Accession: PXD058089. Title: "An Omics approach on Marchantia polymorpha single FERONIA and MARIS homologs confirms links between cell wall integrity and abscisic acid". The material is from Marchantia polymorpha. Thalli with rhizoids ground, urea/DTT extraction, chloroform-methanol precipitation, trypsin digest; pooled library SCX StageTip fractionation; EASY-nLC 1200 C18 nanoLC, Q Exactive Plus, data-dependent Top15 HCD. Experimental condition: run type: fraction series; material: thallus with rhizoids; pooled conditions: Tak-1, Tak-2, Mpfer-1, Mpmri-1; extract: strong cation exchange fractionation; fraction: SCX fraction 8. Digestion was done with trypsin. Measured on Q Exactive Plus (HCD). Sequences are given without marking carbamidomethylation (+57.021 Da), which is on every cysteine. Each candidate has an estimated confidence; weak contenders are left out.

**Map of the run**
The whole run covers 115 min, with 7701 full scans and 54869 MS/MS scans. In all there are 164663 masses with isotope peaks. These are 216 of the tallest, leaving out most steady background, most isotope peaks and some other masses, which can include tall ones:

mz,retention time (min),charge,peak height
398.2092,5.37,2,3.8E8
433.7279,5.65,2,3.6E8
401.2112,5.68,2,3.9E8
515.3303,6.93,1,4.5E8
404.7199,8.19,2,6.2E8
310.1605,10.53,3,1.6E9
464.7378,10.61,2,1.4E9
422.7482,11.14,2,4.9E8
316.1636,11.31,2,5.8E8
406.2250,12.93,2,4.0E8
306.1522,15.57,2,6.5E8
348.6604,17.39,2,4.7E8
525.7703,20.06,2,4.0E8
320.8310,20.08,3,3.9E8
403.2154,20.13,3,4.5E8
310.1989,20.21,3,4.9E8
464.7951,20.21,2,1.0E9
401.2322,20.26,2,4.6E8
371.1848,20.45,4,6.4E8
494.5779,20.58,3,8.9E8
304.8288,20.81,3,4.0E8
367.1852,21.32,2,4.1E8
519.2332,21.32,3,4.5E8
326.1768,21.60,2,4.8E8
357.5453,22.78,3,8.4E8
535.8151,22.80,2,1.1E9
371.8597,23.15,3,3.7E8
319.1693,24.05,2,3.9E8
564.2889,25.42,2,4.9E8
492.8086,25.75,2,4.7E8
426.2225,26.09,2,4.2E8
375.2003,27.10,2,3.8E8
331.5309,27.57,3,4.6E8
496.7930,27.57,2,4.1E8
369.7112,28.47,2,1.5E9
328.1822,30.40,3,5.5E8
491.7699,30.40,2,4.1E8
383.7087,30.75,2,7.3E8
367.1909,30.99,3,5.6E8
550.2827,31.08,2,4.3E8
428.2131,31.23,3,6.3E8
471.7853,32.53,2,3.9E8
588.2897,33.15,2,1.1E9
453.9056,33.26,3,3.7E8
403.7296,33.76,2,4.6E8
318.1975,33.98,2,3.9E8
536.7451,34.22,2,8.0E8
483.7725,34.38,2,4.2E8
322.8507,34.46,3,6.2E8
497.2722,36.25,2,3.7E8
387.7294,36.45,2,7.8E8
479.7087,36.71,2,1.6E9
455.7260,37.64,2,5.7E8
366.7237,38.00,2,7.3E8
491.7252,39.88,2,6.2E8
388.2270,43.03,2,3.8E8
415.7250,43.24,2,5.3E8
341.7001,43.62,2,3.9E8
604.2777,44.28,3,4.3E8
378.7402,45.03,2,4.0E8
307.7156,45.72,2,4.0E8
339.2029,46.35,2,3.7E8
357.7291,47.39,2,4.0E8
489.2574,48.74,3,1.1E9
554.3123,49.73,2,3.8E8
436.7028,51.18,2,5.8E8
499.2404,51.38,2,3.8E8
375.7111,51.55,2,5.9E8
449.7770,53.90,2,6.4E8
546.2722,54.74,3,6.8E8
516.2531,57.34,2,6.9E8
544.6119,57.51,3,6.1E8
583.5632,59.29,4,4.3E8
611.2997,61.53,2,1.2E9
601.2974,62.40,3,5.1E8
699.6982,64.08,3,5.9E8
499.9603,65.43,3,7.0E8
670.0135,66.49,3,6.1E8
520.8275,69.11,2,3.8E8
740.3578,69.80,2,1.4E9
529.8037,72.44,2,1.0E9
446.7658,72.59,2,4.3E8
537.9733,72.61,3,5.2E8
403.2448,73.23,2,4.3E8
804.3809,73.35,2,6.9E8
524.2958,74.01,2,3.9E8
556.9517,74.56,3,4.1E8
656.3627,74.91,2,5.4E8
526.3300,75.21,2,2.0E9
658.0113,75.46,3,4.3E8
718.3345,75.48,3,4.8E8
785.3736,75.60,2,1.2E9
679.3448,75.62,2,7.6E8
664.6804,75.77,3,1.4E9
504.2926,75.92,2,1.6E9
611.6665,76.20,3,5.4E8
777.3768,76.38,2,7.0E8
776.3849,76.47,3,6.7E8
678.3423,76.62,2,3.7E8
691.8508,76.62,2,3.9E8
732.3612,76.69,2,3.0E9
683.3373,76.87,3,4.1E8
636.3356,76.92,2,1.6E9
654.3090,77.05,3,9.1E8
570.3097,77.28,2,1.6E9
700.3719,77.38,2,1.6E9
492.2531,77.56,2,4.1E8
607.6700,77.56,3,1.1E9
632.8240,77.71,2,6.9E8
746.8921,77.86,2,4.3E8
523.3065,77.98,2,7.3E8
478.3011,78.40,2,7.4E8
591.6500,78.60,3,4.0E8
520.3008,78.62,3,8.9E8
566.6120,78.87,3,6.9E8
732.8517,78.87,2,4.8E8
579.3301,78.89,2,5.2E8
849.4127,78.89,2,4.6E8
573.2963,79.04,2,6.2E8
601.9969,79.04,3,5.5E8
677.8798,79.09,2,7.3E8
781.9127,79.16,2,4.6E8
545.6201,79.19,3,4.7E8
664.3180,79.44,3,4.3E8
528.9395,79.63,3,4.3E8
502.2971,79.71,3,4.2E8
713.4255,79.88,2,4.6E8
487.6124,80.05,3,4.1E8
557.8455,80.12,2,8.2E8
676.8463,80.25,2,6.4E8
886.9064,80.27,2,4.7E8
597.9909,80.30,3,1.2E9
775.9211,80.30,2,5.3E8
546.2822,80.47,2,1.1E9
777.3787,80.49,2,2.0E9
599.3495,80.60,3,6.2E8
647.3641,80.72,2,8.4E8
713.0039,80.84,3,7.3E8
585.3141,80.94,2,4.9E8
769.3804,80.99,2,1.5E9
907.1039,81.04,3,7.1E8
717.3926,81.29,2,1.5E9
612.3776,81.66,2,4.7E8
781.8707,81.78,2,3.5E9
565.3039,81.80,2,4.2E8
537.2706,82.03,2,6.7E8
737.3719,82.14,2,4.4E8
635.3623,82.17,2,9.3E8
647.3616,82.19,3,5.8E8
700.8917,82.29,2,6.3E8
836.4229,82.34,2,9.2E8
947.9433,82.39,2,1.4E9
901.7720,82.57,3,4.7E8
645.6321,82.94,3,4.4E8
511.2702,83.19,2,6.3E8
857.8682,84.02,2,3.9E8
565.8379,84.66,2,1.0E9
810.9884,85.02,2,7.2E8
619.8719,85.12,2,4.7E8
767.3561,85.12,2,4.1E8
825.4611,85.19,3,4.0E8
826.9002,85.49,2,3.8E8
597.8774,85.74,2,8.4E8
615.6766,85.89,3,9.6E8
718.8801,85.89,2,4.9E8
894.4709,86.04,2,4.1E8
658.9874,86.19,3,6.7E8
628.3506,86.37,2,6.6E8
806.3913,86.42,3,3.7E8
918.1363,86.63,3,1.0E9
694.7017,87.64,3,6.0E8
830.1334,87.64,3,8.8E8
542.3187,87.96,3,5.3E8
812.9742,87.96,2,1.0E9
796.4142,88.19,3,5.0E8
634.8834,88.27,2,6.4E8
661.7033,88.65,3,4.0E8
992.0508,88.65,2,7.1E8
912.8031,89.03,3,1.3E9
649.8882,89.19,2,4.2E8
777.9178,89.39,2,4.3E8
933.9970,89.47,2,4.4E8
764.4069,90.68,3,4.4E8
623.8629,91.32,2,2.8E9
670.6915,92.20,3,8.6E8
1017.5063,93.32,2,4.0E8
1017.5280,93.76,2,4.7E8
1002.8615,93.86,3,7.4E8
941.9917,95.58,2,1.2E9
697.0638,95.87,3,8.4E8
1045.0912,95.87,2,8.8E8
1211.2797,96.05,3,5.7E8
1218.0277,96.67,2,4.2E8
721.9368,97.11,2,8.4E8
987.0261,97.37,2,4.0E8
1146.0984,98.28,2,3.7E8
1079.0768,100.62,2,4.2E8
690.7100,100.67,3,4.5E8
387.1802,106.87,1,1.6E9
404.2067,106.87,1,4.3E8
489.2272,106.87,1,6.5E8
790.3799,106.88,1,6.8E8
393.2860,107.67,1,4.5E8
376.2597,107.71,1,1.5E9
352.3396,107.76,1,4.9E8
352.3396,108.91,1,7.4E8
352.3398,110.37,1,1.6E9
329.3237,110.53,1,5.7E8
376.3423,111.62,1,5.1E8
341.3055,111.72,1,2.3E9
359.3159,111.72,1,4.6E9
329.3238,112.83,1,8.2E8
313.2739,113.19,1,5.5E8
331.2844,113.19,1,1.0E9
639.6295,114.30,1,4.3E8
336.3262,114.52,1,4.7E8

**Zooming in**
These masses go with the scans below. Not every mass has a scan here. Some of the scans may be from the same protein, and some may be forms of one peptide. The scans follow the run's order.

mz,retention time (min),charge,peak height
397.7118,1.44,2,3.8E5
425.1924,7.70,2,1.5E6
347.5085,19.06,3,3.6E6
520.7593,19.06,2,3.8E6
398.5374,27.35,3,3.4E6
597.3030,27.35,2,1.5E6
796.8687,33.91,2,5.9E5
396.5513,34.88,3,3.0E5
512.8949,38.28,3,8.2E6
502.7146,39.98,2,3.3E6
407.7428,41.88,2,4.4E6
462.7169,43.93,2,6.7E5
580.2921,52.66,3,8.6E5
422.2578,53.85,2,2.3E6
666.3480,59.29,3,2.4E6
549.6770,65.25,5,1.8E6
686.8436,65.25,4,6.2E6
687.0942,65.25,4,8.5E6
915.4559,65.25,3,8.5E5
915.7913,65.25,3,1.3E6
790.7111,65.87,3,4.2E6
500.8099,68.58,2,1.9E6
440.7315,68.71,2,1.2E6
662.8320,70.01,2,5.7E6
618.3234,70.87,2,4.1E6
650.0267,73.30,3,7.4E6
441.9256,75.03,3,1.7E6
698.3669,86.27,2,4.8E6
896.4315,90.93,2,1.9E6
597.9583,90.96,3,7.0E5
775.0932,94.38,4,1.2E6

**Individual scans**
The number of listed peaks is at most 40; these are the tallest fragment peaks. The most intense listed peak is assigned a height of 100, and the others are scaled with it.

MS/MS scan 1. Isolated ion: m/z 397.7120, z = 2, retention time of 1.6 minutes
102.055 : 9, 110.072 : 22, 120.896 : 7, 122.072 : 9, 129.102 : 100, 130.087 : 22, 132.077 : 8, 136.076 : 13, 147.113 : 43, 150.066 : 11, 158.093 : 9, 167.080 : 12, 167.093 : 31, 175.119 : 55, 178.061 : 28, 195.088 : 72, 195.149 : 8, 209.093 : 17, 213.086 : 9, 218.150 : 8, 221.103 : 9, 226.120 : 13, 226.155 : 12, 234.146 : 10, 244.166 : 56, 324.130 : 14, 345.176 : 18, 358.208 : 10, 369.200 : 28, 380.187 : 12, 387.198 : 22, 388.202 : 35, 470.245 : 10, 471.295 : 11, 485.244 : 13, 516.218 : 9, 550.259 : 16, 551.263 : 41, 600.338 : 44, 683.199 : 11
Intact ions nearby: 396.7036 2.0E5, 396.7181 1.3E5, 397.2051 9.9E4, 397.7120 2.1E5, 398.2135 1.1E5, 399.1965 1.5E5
Rank 1: GHELNPK
Confidence in the match: 99%
Runners-up: n/a
Peak assignments: y1-H2O at 129.102 | b2 at 195.088 | y2 at 244.166 | y5 at 600.338 | y1 at 147.113 | b5 at 551.263 | a2 at 167.093 | y6++ at 369.200 | Imm-H at 110.072 | y1-NH3 at 130.087 | b3 at 324.130 | y2-H2O at 226.155 | y4 at 471.295 | y3 at 358.208 | Imm-E at 102.055

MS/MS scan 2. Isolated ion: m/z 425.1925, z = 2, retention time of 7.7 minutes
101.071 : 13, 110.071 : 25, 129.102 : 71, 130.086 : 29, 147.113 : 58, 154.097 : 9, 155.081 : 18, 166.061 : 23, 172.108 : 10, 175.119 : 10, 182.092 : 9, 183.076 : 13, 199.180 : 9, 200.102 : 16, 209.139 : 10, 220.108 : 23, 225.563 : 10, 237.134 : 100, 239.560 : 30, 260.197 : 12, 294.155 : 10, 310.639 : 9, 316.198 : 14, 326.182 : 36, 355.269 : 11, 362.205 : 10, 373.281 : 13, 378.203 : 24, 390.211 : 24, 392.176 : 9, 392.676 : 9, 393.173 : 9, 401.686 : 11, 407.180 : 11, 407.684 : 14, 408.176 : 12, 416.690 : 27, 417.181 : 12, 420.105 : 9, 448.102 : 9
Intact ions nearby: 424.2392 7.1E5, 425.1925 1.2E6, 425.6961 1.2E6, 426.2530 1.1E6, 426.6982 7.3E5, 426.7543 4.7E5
Rank 1: not identified

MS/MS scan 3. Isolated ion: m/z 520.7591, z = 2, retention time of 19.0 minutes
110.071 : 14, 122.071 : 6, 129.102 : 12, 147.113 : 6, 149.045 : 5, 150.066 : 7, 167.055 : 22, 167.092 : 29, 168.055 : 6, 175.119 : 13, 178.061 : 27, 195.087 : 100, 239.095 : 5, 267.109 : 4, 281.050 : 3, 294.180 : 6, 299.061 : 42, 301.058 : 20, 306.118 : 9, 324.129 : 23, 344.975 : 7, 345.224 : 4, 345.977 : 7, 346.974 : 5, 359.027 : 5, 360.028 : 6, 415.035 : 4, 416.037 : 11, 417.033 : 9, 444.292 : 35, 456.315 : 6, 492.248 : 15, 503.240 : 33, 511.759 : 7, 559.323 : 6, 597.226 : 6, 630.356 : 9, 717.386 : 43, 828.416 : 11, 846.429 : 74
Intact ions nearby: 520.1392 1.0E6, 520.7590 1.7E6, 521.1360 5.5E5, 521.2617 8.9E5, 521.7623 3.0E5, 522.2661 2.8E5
Rank 1: GHESADVGIR
Confidence in the match: 99%
Runners-up: n/a
Peak assignments: b2 at 195.087 | y8 at 846.429 | y7 at 717.386 | y4 at 444.292 | a2 at 167.092 | b3 at 324.129 | y9++ at 492.248 | Imm-H at 110.071 | y1 at 175.119 | y8-H2O at 828.416 | b3-H2O at 306.118 | y6 at 630.356 | prec-H2O++ at 511.759 | b6 at 597.226 | y5 at 559.323 | y3 at 345.224 | internal HE at 267.109

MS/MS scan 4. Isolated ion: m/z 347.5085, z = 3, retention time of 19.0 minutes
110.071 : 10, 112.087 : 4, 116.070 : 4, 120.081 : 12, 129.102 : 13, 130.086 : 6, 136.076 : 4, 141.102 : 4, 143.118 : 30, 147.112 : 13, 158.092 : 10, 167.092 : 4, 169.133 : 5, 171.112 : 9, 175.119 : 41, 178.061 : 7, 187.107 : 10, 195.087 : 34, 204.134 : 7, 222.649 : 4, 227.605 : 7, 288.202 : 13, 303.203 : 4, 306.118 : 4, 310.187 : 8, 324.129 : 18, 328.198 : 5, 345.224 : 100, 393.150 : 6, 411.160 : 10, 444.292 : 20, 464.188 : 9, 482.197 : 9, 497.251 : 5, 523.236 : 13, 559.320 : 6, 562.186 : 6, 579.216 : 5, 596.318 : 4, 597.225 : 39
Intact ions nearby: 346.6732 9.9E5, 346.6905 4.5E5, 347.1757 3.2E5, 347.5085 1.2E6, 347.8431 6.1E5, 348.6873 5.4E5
The same neutral mass as scan 3, at another charge and at about the same time. Recurring here: that scan's b2, b3, b6, y1, y3, y4 and y5.
Rank 1: GHESADVGIR
Confidence in the match: 99%
Runners-up: n/a
Peak assignments: y3 at 345.224 | y1 at 175.119 | b6 at 597.225 | b2 at 195.087 | internal GI-CO at 143.118 | y4 at 444.292 | b3 at 324.129 | y2 at 288.202 | y1-NH3 at 158.092 | Imm-H at 110.071 | b4 at 411.160 | b5 at 482.197 | b5-H2O at 464.188 | internal GI at 171.112 | b4-H2O at 393.150 | y5 at 559.320 | b6-H2O at 579.216 | y3-NH3 at 328.198 | Imm-R-NH3 at 112.087 | y4++ at 222.649 | a2 at 167.092 | b3-H2O at 306.118

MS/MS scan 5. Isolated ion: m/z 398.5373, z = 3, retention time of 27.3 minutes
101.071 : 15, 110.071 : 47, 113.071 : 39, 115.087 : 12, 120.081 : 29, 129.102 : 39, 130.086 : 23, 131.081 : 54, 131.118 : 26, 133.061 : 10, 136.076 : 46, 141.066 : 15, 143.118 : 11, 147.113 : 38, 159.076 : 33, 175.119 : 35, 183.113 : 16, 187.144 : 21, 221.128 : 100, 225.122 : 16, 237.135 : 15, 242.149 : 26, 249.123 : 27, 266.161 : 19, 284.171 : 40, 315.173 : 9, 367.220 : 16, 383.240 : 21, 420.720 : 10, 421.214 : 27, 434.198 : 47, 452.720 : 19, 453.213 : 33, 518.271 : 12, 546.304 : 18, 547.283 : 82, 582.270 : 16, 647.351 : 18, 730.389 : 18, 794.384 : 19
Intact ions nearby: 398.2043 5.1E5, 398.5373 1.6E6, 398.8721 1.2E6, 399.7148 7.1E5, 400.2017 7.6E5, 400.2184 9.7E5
Rank 1: GTLQM[Oxidation]TYVHK
Confidence in the match: 99%
Runners-up: n/a
Peak assignments: a2 at 131.081 | Imm-H at 110.071 | Imm-Y at 136.076 | y2 at 284.171 | y1-H2O at 129.102 | y1 at 147.113 | b2 at 159.076 | y7-NH3++ at 453.213 | y1-NH3 at 130.086 | y3 at 383.240 | y2-H2O at 266.161 | y6 at 794.384 | y7-H2O++ at 452.720 | y6-CH4SO at 730.389 | y5 at 647.351 | y4 at 546.304 | b2-H2O at 141.066 | Imm-Q at 101.071 | y8++ at 518.271 | y5-H2O++ at 315.173

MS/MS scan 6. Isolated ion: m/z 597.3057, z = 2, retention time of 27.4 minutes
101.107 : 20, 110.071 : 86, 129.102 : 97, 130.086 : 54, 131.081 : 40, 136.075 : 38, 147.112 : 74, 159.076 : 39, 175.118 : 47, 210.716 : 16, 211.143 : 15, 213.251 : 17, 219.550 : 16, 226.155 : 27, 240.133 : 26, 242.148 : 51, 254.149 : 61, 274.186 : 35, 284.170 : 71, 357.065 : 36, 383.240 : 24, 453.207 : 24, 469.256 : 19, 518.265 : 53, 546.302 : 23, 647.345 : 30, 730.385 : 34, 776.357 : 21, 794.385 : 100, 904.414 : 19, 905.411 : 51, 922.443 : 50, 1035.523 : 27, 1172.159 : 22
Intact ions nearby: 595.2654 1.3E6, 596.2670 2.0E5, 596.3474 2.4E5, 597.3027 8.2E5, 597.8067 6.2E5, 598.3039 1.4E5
The same neutral mass as scan 5, in a different charge state and at about the same time. The peaks in common include that scan's b2, y1, y2, y3, y4, y5, y6 and y8++.
Rank 1: GTLQM[Oxidation]TYVHK
Confidence in the match: 99%
Runners-up: n/a
Peak assignments: y6 at 794.385 | y1-H2O at 129.102 | Imm-H at 110.071 | y1 at 147.112 | y2 at 284.170 | b3-H2O at 254.149 | y1-NH3 at 130.086 | y8++ at 518.265 | y7-NH3 at 905.411 | internal LQ at 242.148 | y7 at 922.443 | a2 at 131.081 | b2 at 159.076 | Imm-Y at 136.075 | y6-CH4SO at 730.385 | y5 at 647.345 | y8 at 1035.523 | y3 at 383.240 | y7-NH3++ at 453.207 | y4 at 546.302 | Imm-K at 101.107

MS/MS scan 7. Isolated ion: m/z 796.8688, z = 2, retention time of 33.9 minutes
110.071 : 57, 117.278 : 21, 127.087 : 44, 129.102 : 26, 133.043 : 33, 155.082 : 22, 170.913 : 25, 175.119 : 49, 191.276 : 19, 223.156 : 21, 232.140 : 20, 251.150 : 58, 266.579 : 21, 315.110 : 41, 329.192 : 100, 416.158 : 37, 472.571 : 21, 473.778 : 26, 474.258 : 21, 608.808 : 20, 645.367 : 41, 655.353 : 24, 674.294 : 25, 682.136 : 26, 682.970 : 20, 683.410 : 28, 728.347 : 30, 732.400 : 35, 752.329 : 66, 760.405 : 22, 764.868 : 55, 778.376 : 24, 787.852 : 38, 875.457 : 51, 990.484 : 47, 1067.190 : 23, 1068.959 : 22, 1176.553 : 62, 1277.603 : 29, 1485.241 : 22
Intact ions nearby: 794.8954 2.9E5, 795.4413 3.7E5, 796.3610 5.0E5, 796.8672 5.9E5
Rank 1: GPCTWDTETSKPGR via the M+1 peak
Confidence in the match: 90%
Runners-up: n/a
Peak assignments: y3 at 329.192 | y10 at 1176.553 | y8 at 875.457 | y1 at 175.119 | y9 at 990.484 | a2 at 127.087 | b3 at 315.110 | y6 at 645.367 | prec-NH3++ at 787.852 | b4 at 416.158 | Imm-C(cam) at 133.043 | y11 at 1277.603 | b2 at 155.082 | y2 at 232.140

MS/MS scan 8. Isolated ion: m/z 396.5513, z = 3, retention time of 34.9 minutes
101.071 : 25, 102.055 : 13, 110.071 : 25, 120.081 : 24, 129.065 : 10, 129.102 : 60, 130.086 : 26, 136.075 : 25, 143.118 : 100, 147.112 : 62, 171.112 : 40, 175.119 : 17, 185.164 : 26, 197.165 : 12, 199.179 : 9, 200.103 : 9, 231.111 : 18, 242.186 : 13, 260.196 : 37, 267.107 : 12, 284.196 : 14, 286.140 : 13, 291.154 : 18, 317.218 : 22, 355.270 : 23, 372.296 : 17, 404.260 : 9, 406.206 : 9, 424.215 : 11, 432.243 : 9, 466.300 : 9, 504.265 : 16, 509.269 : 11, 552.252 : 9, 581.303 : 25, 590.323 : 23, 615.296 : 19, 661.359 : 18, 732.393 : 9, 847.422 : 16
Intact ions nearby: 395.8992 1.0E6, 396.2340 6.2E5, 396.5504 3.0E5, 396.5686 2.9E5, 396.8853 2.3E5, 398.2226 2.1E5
Rank 1: GLGLDAAGETRK
Confidence in the match: 99%
Runners-up: n/a
Peak assignments: a2 at 143.118 | y1 at 147.112 | y1-H2O at 129.102 | b2 at 171.112 | y1-NH3 at 130.086 | y5 at 590.323 | y6 at 661.359 | y8 at 847.422 | internal LGL at 284.196 | internal GLD at 286.140 | Imm-E at 102.055 | y10++ at 509.269 | y8++ at 424.215 | internal AAG at 200.103 | y7 at 732.393 | y3 at 404.260

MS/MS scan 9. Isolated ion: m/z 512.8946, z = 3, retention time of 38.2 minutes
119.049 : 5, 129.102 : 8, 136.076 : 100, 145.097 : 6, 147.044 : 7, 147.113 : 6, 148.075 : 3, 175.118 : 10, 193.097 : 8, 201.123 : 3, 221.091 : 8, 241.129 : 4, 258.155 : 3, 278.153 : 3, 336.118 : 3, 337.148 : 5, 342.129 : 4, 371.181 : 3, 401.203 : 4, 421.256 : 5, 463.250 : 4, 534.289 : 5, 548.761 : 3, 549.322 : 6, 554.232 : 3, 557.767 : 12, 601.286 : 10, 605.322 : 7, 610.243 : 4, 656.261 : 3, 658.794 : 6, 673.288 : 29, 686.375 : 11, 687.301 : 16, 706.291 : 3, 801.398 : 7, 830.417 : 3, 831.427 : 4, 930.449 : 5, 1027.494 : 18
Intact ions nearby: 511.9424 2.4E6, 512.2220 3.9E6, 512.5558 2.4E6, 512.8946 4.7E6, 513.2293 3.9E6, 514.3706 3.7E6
Rank 1: YGDSSPEDHQFVR
Confidence in the match: 99%
Runners-up: n/a
Peak assignments: Imm-Y at 136.076 | y8 at 1027.494 | y12++ at 687.301 | y9++ at 557.767 | y5 at 686.375 | y1 at 175.118 | y10++ at 601.286 | b2 at 221.091 | a2 at 193.097 | y6 at 801.398 | y11++ at 658.794 | y4 at 549.322 | y3 at 421.256 | y7 at 930.449 | internal PED at 342.129 | y6++ at 401.203 | b3 at 336.118 | y9-H2O++ at 548.761

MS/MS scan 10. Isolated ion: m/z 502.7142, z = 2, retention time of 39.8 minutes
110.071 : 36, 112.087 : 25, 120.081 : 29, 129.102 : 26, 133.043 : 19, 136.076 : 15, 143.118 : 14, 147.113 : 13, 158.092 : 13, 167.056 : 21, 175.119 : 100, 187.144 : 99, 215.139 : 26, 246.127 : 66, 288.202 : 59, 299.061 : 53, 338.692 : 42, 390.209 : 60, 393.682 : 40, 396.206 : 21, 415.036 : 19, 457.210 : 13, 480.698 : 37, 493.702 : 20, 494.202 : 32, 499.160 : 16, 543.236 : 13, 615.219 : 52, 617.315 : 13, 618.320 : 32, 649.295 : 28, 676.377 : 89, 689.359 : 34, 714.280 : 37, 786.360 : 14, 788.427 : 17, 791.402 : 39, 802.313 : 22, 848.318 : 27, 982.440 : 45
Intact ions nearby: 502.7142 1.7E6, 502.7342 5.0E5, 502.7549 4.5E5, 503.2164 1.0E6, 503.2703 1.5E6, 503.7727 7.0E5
Rank 1: none found

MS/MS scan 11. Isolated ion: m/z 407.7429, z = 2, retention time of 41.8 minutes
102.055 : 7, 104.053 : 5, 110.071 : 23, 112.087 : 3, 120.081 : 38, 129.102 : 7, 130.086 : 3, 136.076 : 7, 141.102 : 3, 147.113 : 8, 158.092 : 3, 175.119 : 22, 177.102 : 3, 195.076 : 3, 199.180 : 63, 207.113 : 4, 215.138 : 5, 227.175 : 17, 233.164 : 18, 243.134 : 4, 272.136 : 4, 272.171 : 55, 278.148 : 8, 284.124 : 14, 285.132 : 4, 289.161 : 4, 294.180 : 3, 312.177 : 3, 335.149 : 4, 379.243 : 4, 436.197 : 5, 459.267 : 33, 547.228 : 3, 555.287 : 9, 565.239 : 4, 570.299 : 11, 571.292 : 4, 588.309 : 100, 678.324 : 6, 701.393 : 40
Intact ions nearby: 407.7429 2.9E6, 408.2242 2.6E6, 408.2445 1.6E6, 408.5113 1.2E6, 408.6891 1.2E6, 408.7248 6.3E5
Rank 1: ILEGLNR
Confidence in the match: 75%
Runners-up: LLEGLNR 20%
Mass alone cannot separate the I and L versions.
Peak assignments (top candidate): y5 at 588.309 | a2 at 199.180 | y6 at 701.393 | y4 at 459.267 | y1 at 175.119 | b2 at 227.175 | y5-H2O at 570.299 | Imm-E at 102.055 | internal LE-CO at 215.138 | internal LE at 243.134 | y2-NH3 at 272.136 | y2 at 289.161 | y1-NH3 at 158.092 | Imm-R-NH3 at 112.087

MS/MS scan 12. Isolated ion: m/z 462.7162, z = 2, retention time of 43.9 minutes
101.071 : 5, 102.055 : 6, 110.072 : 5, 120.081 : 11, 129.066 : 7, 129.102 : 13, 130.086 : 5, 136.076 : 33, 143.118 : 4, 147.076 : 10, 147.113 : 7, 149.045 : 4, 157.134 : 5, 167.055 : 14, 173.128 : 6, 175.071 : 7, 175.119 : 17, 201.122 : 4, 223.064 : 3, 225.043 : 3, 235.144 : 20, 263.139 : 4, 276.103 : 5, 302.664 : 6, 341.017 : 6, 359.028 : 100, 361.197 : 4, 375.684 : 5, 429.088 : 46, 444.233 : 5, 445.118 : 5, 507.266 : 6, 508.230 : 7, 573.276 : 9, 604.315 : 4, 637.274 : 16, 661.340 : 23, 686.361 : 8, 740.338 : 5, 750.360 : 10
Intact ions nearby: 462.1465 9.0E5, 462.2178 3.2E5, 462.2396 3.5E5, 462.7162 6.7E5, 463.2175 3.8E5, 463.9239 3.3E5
Rank 1: SSLEM[Oxidation]WR
Confidence in the match: 99%
Runners-up: n/a
Peak assignments: y1 at 175.119 | y4 at 637.274 | a2 at 147.076 | y5 at 750.360 | y4-CH4SO at 573.276 | y5-CH4SO at 686.361 | y3 at 508.230 | b2 at 175.071 | Imm-E at 102.055 | y3-CH4SO at 444.233 | y5++ at 375.684 | y2 at 361.197

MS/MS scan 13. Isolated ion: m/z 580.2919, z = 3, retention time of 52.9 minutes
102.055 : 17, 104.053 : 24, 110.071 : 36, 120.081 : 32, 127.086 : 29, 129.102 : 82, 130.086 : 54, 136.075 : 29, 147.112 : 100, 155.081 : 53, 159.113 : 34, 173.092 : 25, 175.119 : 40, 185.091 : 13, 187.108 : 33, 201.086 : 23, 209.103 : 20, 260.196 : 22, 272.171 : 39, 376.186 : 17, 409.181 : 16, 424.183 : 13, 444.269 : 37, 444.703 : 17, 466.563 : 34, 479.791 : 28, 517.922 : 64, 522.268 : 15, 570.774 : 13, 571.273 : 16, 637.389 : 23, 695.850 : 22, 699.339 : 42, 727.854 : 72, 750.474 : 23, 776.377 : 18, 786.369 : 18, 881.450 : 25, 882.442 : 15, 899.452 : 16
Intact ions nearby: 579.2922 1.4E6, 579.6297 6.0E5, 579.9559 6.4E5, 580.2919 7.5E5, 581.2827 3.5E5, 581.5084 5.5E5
Rank 1: not identified

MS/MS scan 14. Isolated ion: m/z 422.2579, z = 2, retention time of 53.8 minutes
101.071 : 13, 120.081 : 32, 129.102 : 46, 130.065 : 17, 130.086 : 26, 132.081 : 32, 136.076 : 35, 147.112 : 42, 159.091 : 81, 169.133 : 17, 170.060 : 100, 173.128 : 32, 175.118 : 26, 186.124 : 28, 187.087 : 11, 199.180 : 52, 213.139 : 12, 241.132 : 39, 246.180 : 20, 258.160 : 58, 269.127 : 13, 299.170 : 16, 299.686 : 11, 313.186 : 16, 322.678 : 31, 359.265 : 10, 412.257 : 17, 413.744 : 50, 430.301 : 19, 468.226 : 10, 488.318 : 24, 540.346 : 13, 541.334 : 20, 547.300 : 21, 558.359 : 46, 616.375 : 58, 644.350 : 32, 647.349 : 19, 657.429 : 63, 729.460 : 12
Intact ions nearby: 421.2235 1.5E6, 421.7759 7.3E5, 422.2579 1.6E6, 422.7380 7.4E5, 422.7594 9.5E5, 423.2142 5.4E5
Rank 1: WVQALVK
Confidence in the match: 99%
Runners-up: n/a
Peak assignments: Imm-W at 159.091 | y6 at 657.429 | a2 at 258.160 | prec-NH3++ at 413.744 | y5 at 558.359 | y1-H2O at 129.102 | y1 at 147.112 | y1-NH3 at 130.086 | y5-NH3 at 541.334 | y2 at 246.180 | y4 at 430.301 | internal VQAL at 412.257 | internal QAL at 313.186 | internal VQA at 299.170 | Imm-Q at 101.071 | y3 at 359.265 | b4-NH3 at 468.226

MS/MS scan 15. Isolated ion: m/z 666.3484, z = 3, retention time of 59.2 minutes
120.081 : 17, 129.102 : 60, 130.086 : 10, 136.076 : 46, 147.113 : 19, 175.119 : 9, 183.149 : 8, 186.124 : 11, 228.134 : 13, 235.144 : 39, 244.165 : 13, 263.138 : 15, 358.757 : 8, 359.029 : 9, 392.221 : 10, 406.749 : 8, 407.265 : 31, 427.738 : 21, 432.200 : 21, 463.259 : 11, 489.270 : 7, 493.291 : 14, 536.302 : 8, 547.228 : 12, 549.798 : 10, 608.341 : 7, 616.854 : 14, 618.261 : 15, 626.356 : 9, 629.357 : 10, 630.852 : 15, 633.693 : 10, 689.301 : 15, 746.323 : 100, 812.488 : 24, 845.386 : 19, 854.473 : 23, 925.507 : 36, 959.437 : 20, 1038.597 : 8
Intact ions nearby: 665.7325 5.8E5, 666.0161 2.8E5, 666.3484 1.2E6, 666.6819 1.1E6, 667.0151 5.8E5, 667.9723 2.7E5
Rank 1: KSVVTNPGAALNVGAADCPR
Confidence in the match: 99%
Runners-up: n/a
Peak assignments: y7 at 746.323 | b10 at 925.507 | b9 at 854.473 | y3 at 432.200 | b9++ at 427.738 | y9 at 959.437 | y8 at 845.386 | y5 at 618.261 | y6 at 689.301 | internal LN at 228.134 | y4 at 547.228 | b10++ at 463.259 | b8++ at 392.221 | b6 at 629.357 | y1 at 175.119 | b13++ at 626.356 | b11 at 1038.597

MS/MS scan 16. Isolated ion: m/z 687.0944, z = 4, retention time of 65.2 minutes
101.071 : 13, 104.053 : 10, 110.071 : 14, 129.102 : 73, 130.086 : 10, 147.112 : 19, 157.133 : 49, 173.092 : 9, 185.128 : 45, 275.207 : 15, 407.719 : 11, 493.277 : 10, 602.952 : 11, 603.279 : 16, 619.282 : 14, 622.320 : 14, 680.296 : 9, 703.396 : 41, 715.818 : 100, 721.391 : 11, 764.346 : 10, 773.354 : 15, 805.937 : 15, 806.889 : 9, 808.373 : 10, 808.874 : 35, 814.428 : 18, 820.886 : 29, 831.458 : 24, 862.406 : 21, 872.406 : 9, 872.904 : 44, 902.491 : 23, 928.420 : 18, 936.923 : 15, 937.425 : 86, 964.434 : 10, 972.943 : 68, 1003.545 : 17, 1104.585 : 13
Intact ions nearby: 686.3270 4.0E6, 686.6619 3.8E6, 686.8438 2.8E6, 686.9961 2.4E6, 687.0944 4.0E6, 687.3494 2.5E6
Rank 1: DDKQFFTDHPGAAPITTAQGEELKK via the M+1 peak
Confidence in the match: 90%
Runners-up: n/a
Peak assignments: b13++ at 715.818 | y1-H2O at 129.102 | y6 at 703.396 | b15++ at 820.886 | y7 at 831.458 | y8 at 902.491 | b16-H2O++ at 862.406 | y1 at 147.112 | y7-NH3 at 814.428 | y9 at 1003.545 | y2 at 275.207 | y16++ at 805.937 | Imm-H at 110.071 | Imm-Q at 101.071 | y10 at 1104.585 | y7-NH3++ at 407.719 | b14++ at 764.346 | y1-NH3 at 130.086 | internal TA at 173.092 | b12++ at 680.296

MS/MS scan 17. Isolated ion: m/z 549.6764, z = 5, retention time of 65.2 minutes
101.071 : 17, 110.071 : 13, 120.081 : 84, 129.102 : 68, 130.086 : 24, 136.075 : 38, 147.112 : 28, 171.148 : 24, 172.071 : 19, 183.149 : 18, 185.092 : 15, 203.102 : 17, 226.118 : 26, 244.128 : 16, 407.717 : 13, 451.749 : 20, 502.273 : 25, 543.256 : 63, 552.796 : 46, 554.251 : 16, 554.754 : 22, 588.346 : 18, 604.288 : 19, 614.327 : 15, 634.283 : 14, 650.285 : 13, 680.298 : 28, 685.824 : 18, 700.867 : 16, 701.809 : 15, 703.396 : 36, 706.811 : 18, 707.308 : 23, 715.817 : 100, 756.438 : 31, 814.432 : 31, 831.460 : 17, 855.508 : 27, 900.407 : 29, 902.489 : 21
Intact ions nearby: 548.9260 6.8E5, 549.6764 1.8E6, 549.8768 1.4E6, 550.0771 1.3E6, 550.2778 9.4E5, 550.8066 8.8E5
Rank 1: DDKQFFTDHPGAAPITTAQGEELKK
Confidence in the match: 90%
Runners-up: n/a
Peak assignments: b13++ at 715.817 | Imm-F at 120.081 | y1-H2O at 129.102 | y10++ at 552.796 | y6 at 703.396 | y7-NH3 at 814.432 | y1 at 147.112 | b12++ at 680.298 | internal PGA at 226.118 | y9++ at 502.273 | y1-NH3 at 130.086 | b13-NH3++ at 707.308 | y8 at 902.489 | y8++ at 451.749 | b13-H2O++ at 706.811 | internal TT at 203.102 | y7 at 831.460 | Imm-Q at 101.071 | internal DK at 244.128 | internal TT-H2O at 185.092 | b5 at 634.283 | Imm-H at 110.071 | y7-NH3++ at 407.717

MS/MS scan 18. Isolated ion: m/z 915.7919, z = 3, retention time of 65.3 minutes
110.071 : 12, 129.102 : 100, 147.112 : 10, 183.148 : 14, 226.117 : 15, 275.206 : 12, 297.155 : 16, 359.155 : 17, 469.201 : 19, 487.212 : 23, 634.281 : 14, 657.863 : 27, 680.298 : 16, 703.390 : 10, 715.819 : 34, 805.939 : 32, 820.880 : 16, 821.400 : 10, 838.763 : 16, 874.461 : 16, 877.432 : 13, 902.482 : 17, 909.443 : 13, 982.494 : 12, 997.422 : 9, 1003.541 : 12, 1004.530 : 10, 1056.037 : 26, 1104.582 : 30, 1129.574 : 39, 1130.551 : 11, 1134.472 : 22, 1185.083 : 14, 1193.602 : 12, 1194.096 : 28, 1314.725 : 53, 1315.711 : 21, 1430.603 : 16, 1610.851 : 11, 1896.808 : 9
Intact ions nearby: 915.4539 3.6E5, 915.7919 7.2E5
Rank 1: DDKQFFTDHPGAAPITTAQGEELKK via the M+1 peak
Confidence in the match: 99%
Runners-up: n/a
Peak assignments: y1-H2O at 129.102 | y12 at 1314.725 | y21++ at 1129.574 | b13++ at 715.819 | y16++ at 805.939 | y10 at 1104.582 | y22++ 13C at 1194.096 | y12++ at 657.863 | y20++ at 1056.037 | b4 at 487.212 | b9 at 1134.472 | b4-H2O at 469.201 | b3 at 359.155 | y8 at 902.482 | y17++ at 874.461 | y23+++ at 838.763 | b12++ at 680.298 | b15++ at 820.880 | internal PGAA at 297.155 | internal PGA at 226.117 | y22-NH3++ at 1185.083 | b5 at 634.281 | prec-H2O+++ at 909.443 | Imm-H at 110.071 | y19++ at 982.494 | y22++ at 1193.602 | y2 at 275.206 | y9 at 1003.541 | y16 at 1610.851 | y6 at 703.390 | y1 at 147.112 | b8 at 997.422

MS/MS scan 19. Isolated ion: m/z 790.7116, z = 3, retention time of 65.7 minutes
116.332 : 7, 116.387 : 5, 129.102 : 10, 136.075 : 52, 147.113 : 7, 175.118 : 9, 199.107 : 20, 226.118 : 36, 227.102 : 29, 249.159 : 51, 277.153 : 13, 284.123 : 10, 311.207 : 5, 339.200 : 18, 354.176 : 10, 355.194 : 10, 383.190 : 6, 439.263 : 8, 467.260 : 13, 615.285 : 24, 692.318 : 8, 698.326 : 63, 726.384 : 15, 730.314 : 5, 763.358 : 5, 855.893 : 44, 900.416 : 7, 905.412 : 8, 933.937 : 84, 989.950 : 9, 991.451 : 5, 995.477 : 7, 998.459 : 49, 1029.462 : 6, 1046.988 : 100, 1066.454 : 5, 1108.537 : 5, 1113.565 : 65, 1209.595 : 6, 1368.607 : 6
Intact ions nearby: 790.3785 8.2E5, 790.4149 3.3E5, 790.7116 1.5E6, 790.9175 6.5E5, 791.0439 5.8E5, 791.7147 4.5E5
Rank 1: IYPEGVGERPNQEGLDYYNR via the M+1 peak
Confidence in the match: 99%
Runners-up: n/a
Peak assignments: y18++ at 1046.988 | y16++ at 933.937 | y18+++ at 698.326 | Imm-Y at 136.075 | a2 at 249.159 | y17++ at 998.459 | y14++ at 855.893 | internal PE at 227.102 | y4 at 615.285 | internal PE-CO at 199.107 | b2 at 277.153 | internal PEG at 284.123 | y1 at 175.118 | y17-NH3++ at 989.950 | y7 at 900.416 | y11 at 1368.607 | internal PEGV at 383.190 | y8 at 1029.462 | y5 at 730.314

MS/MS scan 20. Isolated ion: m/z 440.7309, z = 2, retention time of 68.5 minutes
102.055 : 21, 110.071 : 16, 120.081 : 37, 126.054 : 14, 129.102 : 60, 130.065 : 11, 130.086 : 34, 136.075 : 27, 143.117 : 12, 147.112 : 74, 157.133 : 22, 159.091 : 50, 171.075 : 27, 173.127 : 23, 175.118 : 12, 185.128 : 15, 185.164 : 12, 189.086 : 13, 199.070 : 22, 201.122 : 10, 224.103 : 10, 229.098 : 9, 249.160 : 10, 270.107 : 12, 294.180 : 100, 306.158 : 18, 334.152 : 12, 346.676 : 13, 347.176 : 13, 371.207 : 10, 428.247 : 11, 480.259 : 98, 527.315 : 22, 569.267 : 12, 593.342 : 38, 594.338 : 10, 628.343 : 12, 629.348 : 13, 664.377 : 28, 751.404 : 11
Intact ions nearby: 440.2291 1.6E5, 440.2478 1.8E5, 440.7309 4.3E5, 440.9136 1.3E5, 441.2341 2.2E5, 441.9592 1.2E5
Rank 1: ESALWFK
Confidence in the match: 99%
Runners-up: n/a
Peak assignments: y2 at 294.180 | y3 at 480.259 | y1 at 147.112 | y1-H2O at 129.102 | Imm-W at 159.091 | y4 at 593.342 | Imm-F at 120.081 | y1-NH3 at 130.086 | y5 at 664.377 | internal AL-CO at 157.133 | b2-H2O at 199.070 | a1 at 102.055 | internal WF-CO at 306.158 | internal AL at 185.128 | a2 at 189.086 | b5-H2O at 569.267 | internal WF at 334.152 | b3-H2O at 270.107 | y6 at 751.404 | internal ALW at 371.207

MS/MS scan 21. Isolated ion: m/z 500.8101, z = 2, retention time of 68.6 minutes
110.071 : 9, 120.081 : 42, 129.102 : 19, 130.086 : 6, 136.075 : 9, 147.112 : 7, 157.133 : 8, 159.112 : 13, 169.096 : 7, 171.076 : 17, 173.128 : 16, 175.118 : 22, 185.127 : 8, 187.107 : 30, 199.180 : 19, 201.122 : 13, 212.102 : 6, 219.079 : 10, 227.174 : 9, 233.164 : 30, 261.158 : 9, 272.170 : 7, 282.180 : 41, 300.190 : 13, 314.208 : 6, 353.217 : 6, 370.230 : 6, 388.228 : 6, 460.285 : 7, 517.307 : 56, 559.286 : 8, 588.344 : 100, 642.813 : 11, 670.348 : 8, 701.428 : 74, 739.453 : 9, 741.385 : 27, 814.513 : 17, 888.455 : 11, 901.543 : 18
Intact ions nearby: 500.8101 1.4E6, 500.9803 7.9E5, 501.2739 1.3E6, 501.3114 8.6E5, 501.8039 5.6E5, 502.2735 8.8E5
Rank 1: VSILAGTLAR
Confidence in the match: 99%
Runners-up: n/a
Peak assignments: y6 at 588.344 | y7 at 701.428 | y5 at 517.307 | b3-H2O at 282.180 | b2 at 187.107 | y1 at 175.118 | internal IL-CO at 199.180 | y9 at 901.543 | y8 at 814.513 | internal SI-CO at 173.128 | b3 at 300.190 | a2 at 159.112 | internal SI at 201.122 | internal IL at 227.174 | internal LA-CO at 157.133 | internal LA at 185.127 | y4 at 460.285 | b2-H2O at 169.096 | internal SIL at 314.208

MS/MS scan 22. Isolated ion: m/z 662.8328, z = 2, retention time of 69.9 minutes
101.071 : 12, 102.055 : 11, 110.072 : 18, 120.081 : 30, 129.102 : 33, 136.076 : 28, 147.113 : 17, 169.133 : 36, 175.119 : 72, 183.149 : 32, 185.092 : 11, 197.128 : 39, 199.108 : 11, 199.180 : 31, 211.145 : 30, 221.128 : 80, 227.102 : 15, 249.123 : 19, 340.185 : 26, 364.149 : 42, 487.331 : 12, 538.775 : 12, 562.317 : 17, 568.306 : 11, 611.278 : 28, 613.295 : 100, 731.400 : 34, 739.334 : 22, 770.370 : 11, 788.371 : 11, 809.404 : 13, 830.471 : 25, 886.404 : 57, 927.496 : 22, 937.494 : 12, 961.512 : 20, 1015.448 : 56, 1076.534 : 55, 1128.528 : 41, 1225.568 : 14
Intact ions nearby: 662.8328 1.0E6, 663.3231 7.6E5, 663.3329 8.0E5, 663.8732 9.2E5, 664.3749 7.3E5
Rank 1: VPLEFQSYADR
Confidence in the match: 98%
Runners-up: n/a
Peak assignments: y10++ at 613.295 | y1 at 175.119 | y7 at 886.404 | y8 at 1015.448 | y9 at 1128.528 | b2 at 197.128 | a2 at 169.133 | internal PL-CO at 183.149 | Imm-F at 120.081 | internal PL at 211.145 | y5 at 611.278 | Imm-Y at 136.076 | internal PLE at 340.185 | y6 at 739.334 | Imm-Q at 101.071 | Imm-E at 102.055 | b5-H2O at 568.306

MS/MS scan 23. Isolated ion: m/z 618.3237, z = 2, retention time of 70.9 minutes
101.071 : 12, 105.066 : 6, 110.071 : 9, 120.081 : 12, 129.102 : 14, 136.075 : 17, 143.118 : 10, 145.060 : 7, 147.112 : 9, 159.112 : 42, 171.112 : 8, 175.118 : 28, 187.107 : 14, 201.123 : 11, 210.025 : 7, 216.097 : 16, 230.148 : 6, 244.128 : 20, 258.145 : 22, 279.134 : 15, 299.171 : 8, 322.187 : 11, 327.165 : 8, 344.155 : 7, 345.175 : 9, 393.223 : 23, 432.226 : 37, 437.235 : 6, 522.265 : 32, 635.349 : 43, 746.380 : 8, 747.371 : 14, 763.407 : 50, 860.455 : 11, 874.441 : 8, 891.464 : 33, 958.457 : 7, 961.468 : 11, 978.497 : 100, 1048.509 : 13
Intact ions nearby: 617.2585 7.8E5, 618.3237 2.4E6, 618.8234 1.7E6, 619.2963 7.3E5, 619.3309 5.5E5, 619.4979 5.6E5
Rank 1: SGISQQLEAFR
Confidence in the match: 99%
Runners-up: n/a
Peak assignments: y8 at 978.497 | y6 at 763.407 | y5 at 635.349 | y7 at 891.464 | y4 at 522.265 | y1 at 175.118 | y3 at 393.223 | b3 at 258.145 | internal SQ at 216.097 | Imm-Q at 101.071 | Imm-F at 120.081 | y2 at 322.187 | y8-NH3 at 961.468 | internal IS at 201.123 | internal GI-CO at 143.118 | b4 at 345.175 | y7-NH3 at 874.441 | b4-H2O at 327.165 | y6-NH3 at 746.380 | internal GI at 171.112 | b2 at 145.060 | internal SQQ at 344.155 | y7-H2O++ at 437.235 | a3 at 230.148

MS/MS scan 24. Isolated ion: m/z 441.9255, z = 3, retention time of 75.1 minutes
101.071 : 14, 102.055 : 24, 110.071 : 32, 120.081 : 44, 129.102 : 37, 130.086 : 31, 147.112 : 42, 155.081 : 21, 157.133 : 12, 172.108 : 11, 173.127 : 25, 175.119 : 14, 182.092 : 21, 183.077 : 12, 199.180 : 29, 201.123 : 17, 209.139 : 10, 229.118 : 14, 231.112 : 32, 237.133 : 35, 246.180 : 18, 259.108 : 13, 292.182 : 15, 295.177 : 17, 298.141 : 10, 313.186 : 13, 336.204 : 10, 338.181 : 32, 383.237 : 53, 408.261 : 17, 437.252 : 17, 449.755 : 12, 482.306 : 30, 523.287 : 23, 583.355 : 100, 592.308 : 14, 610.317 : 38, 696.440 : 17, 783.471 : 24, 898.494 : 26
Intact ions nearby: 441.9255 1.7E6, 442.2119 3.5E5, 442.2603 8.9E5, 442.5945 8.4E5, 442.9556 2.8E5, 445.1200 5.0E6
Rank 1: QALLDSLTVHVK
Confidence in the match: 99%
Runners-up: n/a
Peak assignments: y5 at 583.355 | y3 at 383.237 | y1 at 147.112 | b6-H2O at 610.317 | y1-H2O at 129.102 | internal VH at 237.133 | Imm-H at 110.071 | internal TVH at 338.181 | y1-NH3 at 130.086 | y4 at 482.306 | y8 at 898.494 | internal SL-CO at 173.127 | y7 at 783.471 | b5-H2O at 523.287 | b2-H2O at 182.092 | y2 at 246.180 | b4-H2O at 408.261 | b3-H2O at 295.177 | y6 at 696.440 | internal TVHV at 437.252 | internal SL at 201.123 | y5++ at 292.182 | a1 at 101.071 | internal LD at 229.118 | b3 at 313.186 | y8++ at 449.755 | b2-NH3 at 183.077 | a2 at 172.108 | internal VH-CO at 209.139 | internal VHV at 336.204

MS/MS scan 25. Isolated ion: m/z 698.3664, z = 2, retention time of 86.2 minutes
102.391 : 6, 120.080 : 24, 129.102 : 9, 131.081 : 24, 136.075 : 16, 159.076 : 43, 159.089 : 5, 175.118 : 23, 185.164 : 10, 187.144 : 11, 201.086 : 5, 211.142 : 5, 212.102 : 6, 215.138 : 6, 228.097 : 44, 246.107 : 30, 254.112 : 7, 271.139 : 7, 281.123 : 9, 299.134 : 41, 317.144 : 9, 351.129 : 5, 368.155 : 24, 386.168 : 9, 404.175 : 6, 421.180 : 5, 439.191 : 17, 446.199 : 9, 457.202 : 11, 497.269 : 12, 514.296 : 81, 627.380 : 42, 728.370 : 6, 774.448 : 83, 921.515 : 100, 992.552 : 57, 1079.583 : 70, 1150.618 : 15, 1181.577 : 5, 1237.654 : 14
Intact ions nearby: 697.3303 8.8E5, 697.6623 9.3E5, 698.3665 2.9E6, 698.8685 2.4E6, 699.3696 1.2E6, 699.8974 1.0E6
Rank 1: SASASAFFLPLER
Confidence in the match: 99%
Runners-up: n/a
Peak assignments: y7 at 921.515 | y6 at 774.448 | y4 at 514.296 | y9 at 1079.583 | y8 at 992.552 | b3-H2O at 228.097 | b2 at 159.076 | y5 at 627.380 | b4-H2O at 299.134 | b3 at 246.107 | Imm-F at 120.080 | a2 at 131.081 | y1 at 175.118 | y10 at 1150.618 | y11 at 1237.654 | y4-NH3 at 497.269 | b6-H2O at 457.202 | b4 at 317.144 | b5-H2O at 386.168 | b5 at 404.175 | internal LP at 211.142

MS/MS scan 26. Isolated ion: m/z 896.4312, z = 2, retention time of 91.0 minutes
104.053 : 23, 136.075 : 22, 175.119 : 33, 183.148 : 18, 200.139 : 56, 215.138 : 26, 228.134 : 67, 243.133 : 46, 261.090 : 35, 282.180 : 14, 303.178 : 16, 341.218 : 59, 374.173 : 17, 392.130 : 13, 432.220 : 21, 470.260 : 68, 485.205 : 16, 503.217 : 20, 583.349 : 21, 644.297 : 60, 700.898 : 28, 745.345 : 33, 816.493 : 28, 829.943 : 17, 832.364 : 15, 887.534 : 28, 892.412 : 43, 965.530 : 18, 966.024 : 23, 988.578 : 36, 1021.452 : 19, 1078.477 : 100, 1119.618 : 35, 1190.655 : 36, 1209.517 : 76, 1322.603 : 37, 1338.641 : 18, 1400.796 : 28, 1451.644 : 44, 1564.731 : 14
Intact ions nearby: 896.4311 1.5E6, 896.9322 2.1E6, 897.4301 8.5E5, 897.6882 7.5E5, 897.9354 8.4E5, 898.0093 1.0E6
Rank 1: NLIEIMGEFTPDEQR
Confidence in the match: 99%
Runners-up: n/a
Peak assignments: y9 at 1078.477 | y10 at 1209.517 | b4 at 470.260 | b2 at 228.134 | y5 at 644.297 | b3 at 341.218 | a2 at 200.139 | internal IE at 243.133 | y12 at 1451.644 | y7 at 892.412 | y11 at 1322.603 | y6 at 745.345 | y1 at 175.119 | internal IE-CO at 215.138 | Imm-M at 104.053 | y3 at 432.220 | b5 at 583.349 | y8 at 1021.452 | internal EIM at 374.173 | y2 at 303.178 | y13 at 1564.731

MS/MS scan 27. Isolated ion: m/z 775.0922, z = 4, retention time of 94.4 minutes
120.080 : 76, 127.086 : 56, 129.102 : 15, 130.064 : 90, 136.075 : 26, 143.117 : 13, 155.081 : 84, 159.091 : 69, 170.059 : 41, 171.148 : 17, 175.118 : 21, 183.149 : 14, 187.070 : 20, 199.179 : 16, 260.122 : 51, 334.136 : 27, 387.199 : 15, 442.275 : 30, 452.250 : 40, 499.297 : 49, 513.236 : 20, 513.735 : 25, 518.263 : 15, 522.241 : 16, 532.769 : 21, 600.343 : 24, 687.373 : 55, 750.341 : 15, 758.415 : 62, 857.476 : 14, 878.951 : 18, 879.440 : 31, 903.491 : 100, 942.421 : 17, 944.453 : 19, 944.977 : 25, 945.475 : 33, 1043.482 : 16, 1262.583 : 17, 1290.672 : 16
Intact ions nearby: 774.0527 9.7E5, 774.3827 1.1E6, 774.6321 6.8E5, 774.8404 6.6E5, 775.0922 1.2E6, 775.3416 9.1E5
Rank 1: no confident match

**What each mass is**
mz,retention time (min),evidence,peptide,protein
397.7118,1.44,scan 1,GHELNPK,Uncharacterized protein (A0A176WS35)
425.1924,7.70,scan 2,unknown,-
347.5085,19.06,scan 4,GHESADVGIR,HECT-type E3 ubiquitin transferase (A0A176W4J0)
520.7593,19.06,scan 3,GHESADVGIR,HECT-type E3 ubiquitin transferase (A0A176W4J0)
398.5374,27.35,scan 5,GTLQM[Oxidation]TYVHK,PDZ domain-containing protein (A0A176WQ39)
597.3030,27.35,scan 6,GTLQM[Oxidation]TYVHK,PDZ domain-containing protein (A0A176WQ39)
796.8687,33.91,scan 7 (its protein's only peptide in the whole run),GPCTWDTETSKPGR via the M+1 peak,Beta-glucosidase (A0A176WAD0) (rests on one peptide)
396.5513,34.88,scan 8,GLGLDAAGETRK,Uncharacterized protein (A0A176WS35)
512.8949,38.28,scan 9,YGDSSPEDHQFVR,PDZ domain-containing protein (A0A176WQ39)
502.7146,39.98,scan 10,unknown,-
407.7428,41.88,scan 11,ILEGLNR (I or L uncertain),HECT-type E3 ubiquitin transferase (A0A176W4J0)
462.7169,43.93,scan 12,SSLEM[Oxidation]WR,HECT-type E3 ubiquitin transferase (A0A176W4J0)
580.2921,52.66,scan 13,unknown,-
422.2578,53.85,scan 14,WVQALVK,PDZ domain-containing protein (A0A176WQ39)
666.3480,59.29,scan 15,KSVVTNPGAALNVGAADCPR,PDZ domain-containing protein (A0A176WQ39)
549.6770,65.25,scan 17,DDKQFFTDHPGAAPITTAQGEELKK,Uncharacterized protein (A0A176WR15)
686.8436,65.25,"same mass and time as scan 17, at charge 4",DDKQFFTDHPGAAPITTAQGEELKK,Uncharacterized protein (A0A176WR15)
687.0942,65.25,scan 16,DDKQFFTDHPGAAPITTAQGEELKK via the M+1 peak,Uncharacterized protein (A0A176WR15)
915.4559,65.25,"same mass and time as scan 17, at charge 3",DDKQFFTDHPGAAPITTAQGEELKK,Uncharacterized protein (A0A176WR15)
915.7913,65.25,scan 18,DDKQFFTDHPGAAPITTAQGEELKK via the M+1 peak,Uncharacterized protein (A0A176WR15)
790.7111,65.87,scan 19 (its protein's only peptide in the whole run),IYPEGVGERPNQEGLDYYNR via the M+1 peak,Beta-glucosidase (A0A176WAD0) (rests on one peptide)
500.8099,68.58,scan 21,VSILAGTLAR,PDZ domain-containing protein (A0A176WQ39)
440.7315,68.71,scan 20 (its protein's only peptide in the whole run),ESALWFK,Beta-glucosidase (A0A176WAD0) (rests on one peptide)
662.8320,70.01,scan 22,VPLEFQSYADR,PDZ domain-containing protein (A0A176WQ39)
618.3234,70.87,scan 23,SGISQQLEAFR,HECT-type E3 ubiquitin transferase (A0A176W4J0)
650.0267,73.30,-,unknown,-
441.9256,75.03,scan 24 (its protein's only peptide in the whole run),QALLDSLTVHVK,Uncharacterized protein (A0A176W7H0) (rests on one peptide)
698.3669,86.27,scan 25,SASASAFFLPLER,PDZ domain-containing protein (A0A176WQ39)
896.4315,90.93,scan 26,NLIEIMGEFTPDEQR,HECT-type E3 ubiquitin transferase (A0A176W4J0)
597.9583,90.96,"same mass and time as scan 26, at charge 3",NLIEIMGEFTPDEQR,HECT-type E3 ubiquitin transferase (A0A176W4J0)
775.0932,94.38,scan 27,unknown,-

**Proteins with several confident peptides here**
- Scans 1 and 8: 2 peptides of Uncharacterized protein (AXG93_1278s1120, A0A176WS35). These scans cover residues 210-221 and 581-587 of its 855 residues.
- Scans 3, 4, 11, 12, 23 and 26: 5 peptides of HECT-type E3 ubiquitin transferase (AXG93_3911s1340, A0A176W4J0). These scans cover residues 546-555, 1404-1410, 1590-1596, 1800-1810 and 1865-1879 of its 1980 residues.
- Scans 5, 6, 9, 14, 15, 21, 22 and 25: 7 peptides of PDZ domain-containing protein (AXG93_4875s1360, A0A176WQ39). These scans cover residues 160-169, 221-233, 260-269, 488-498, 824-843, 896-908 and 968-974 of its 1228 residues.
- Scans 7, 19 and 20: 3 peptides of Beta-glucosidase (AXG93_3102s1620, A0A176WAD0). These scans cover residues 64-77, 118-137 and 485-491 of its 496 residues.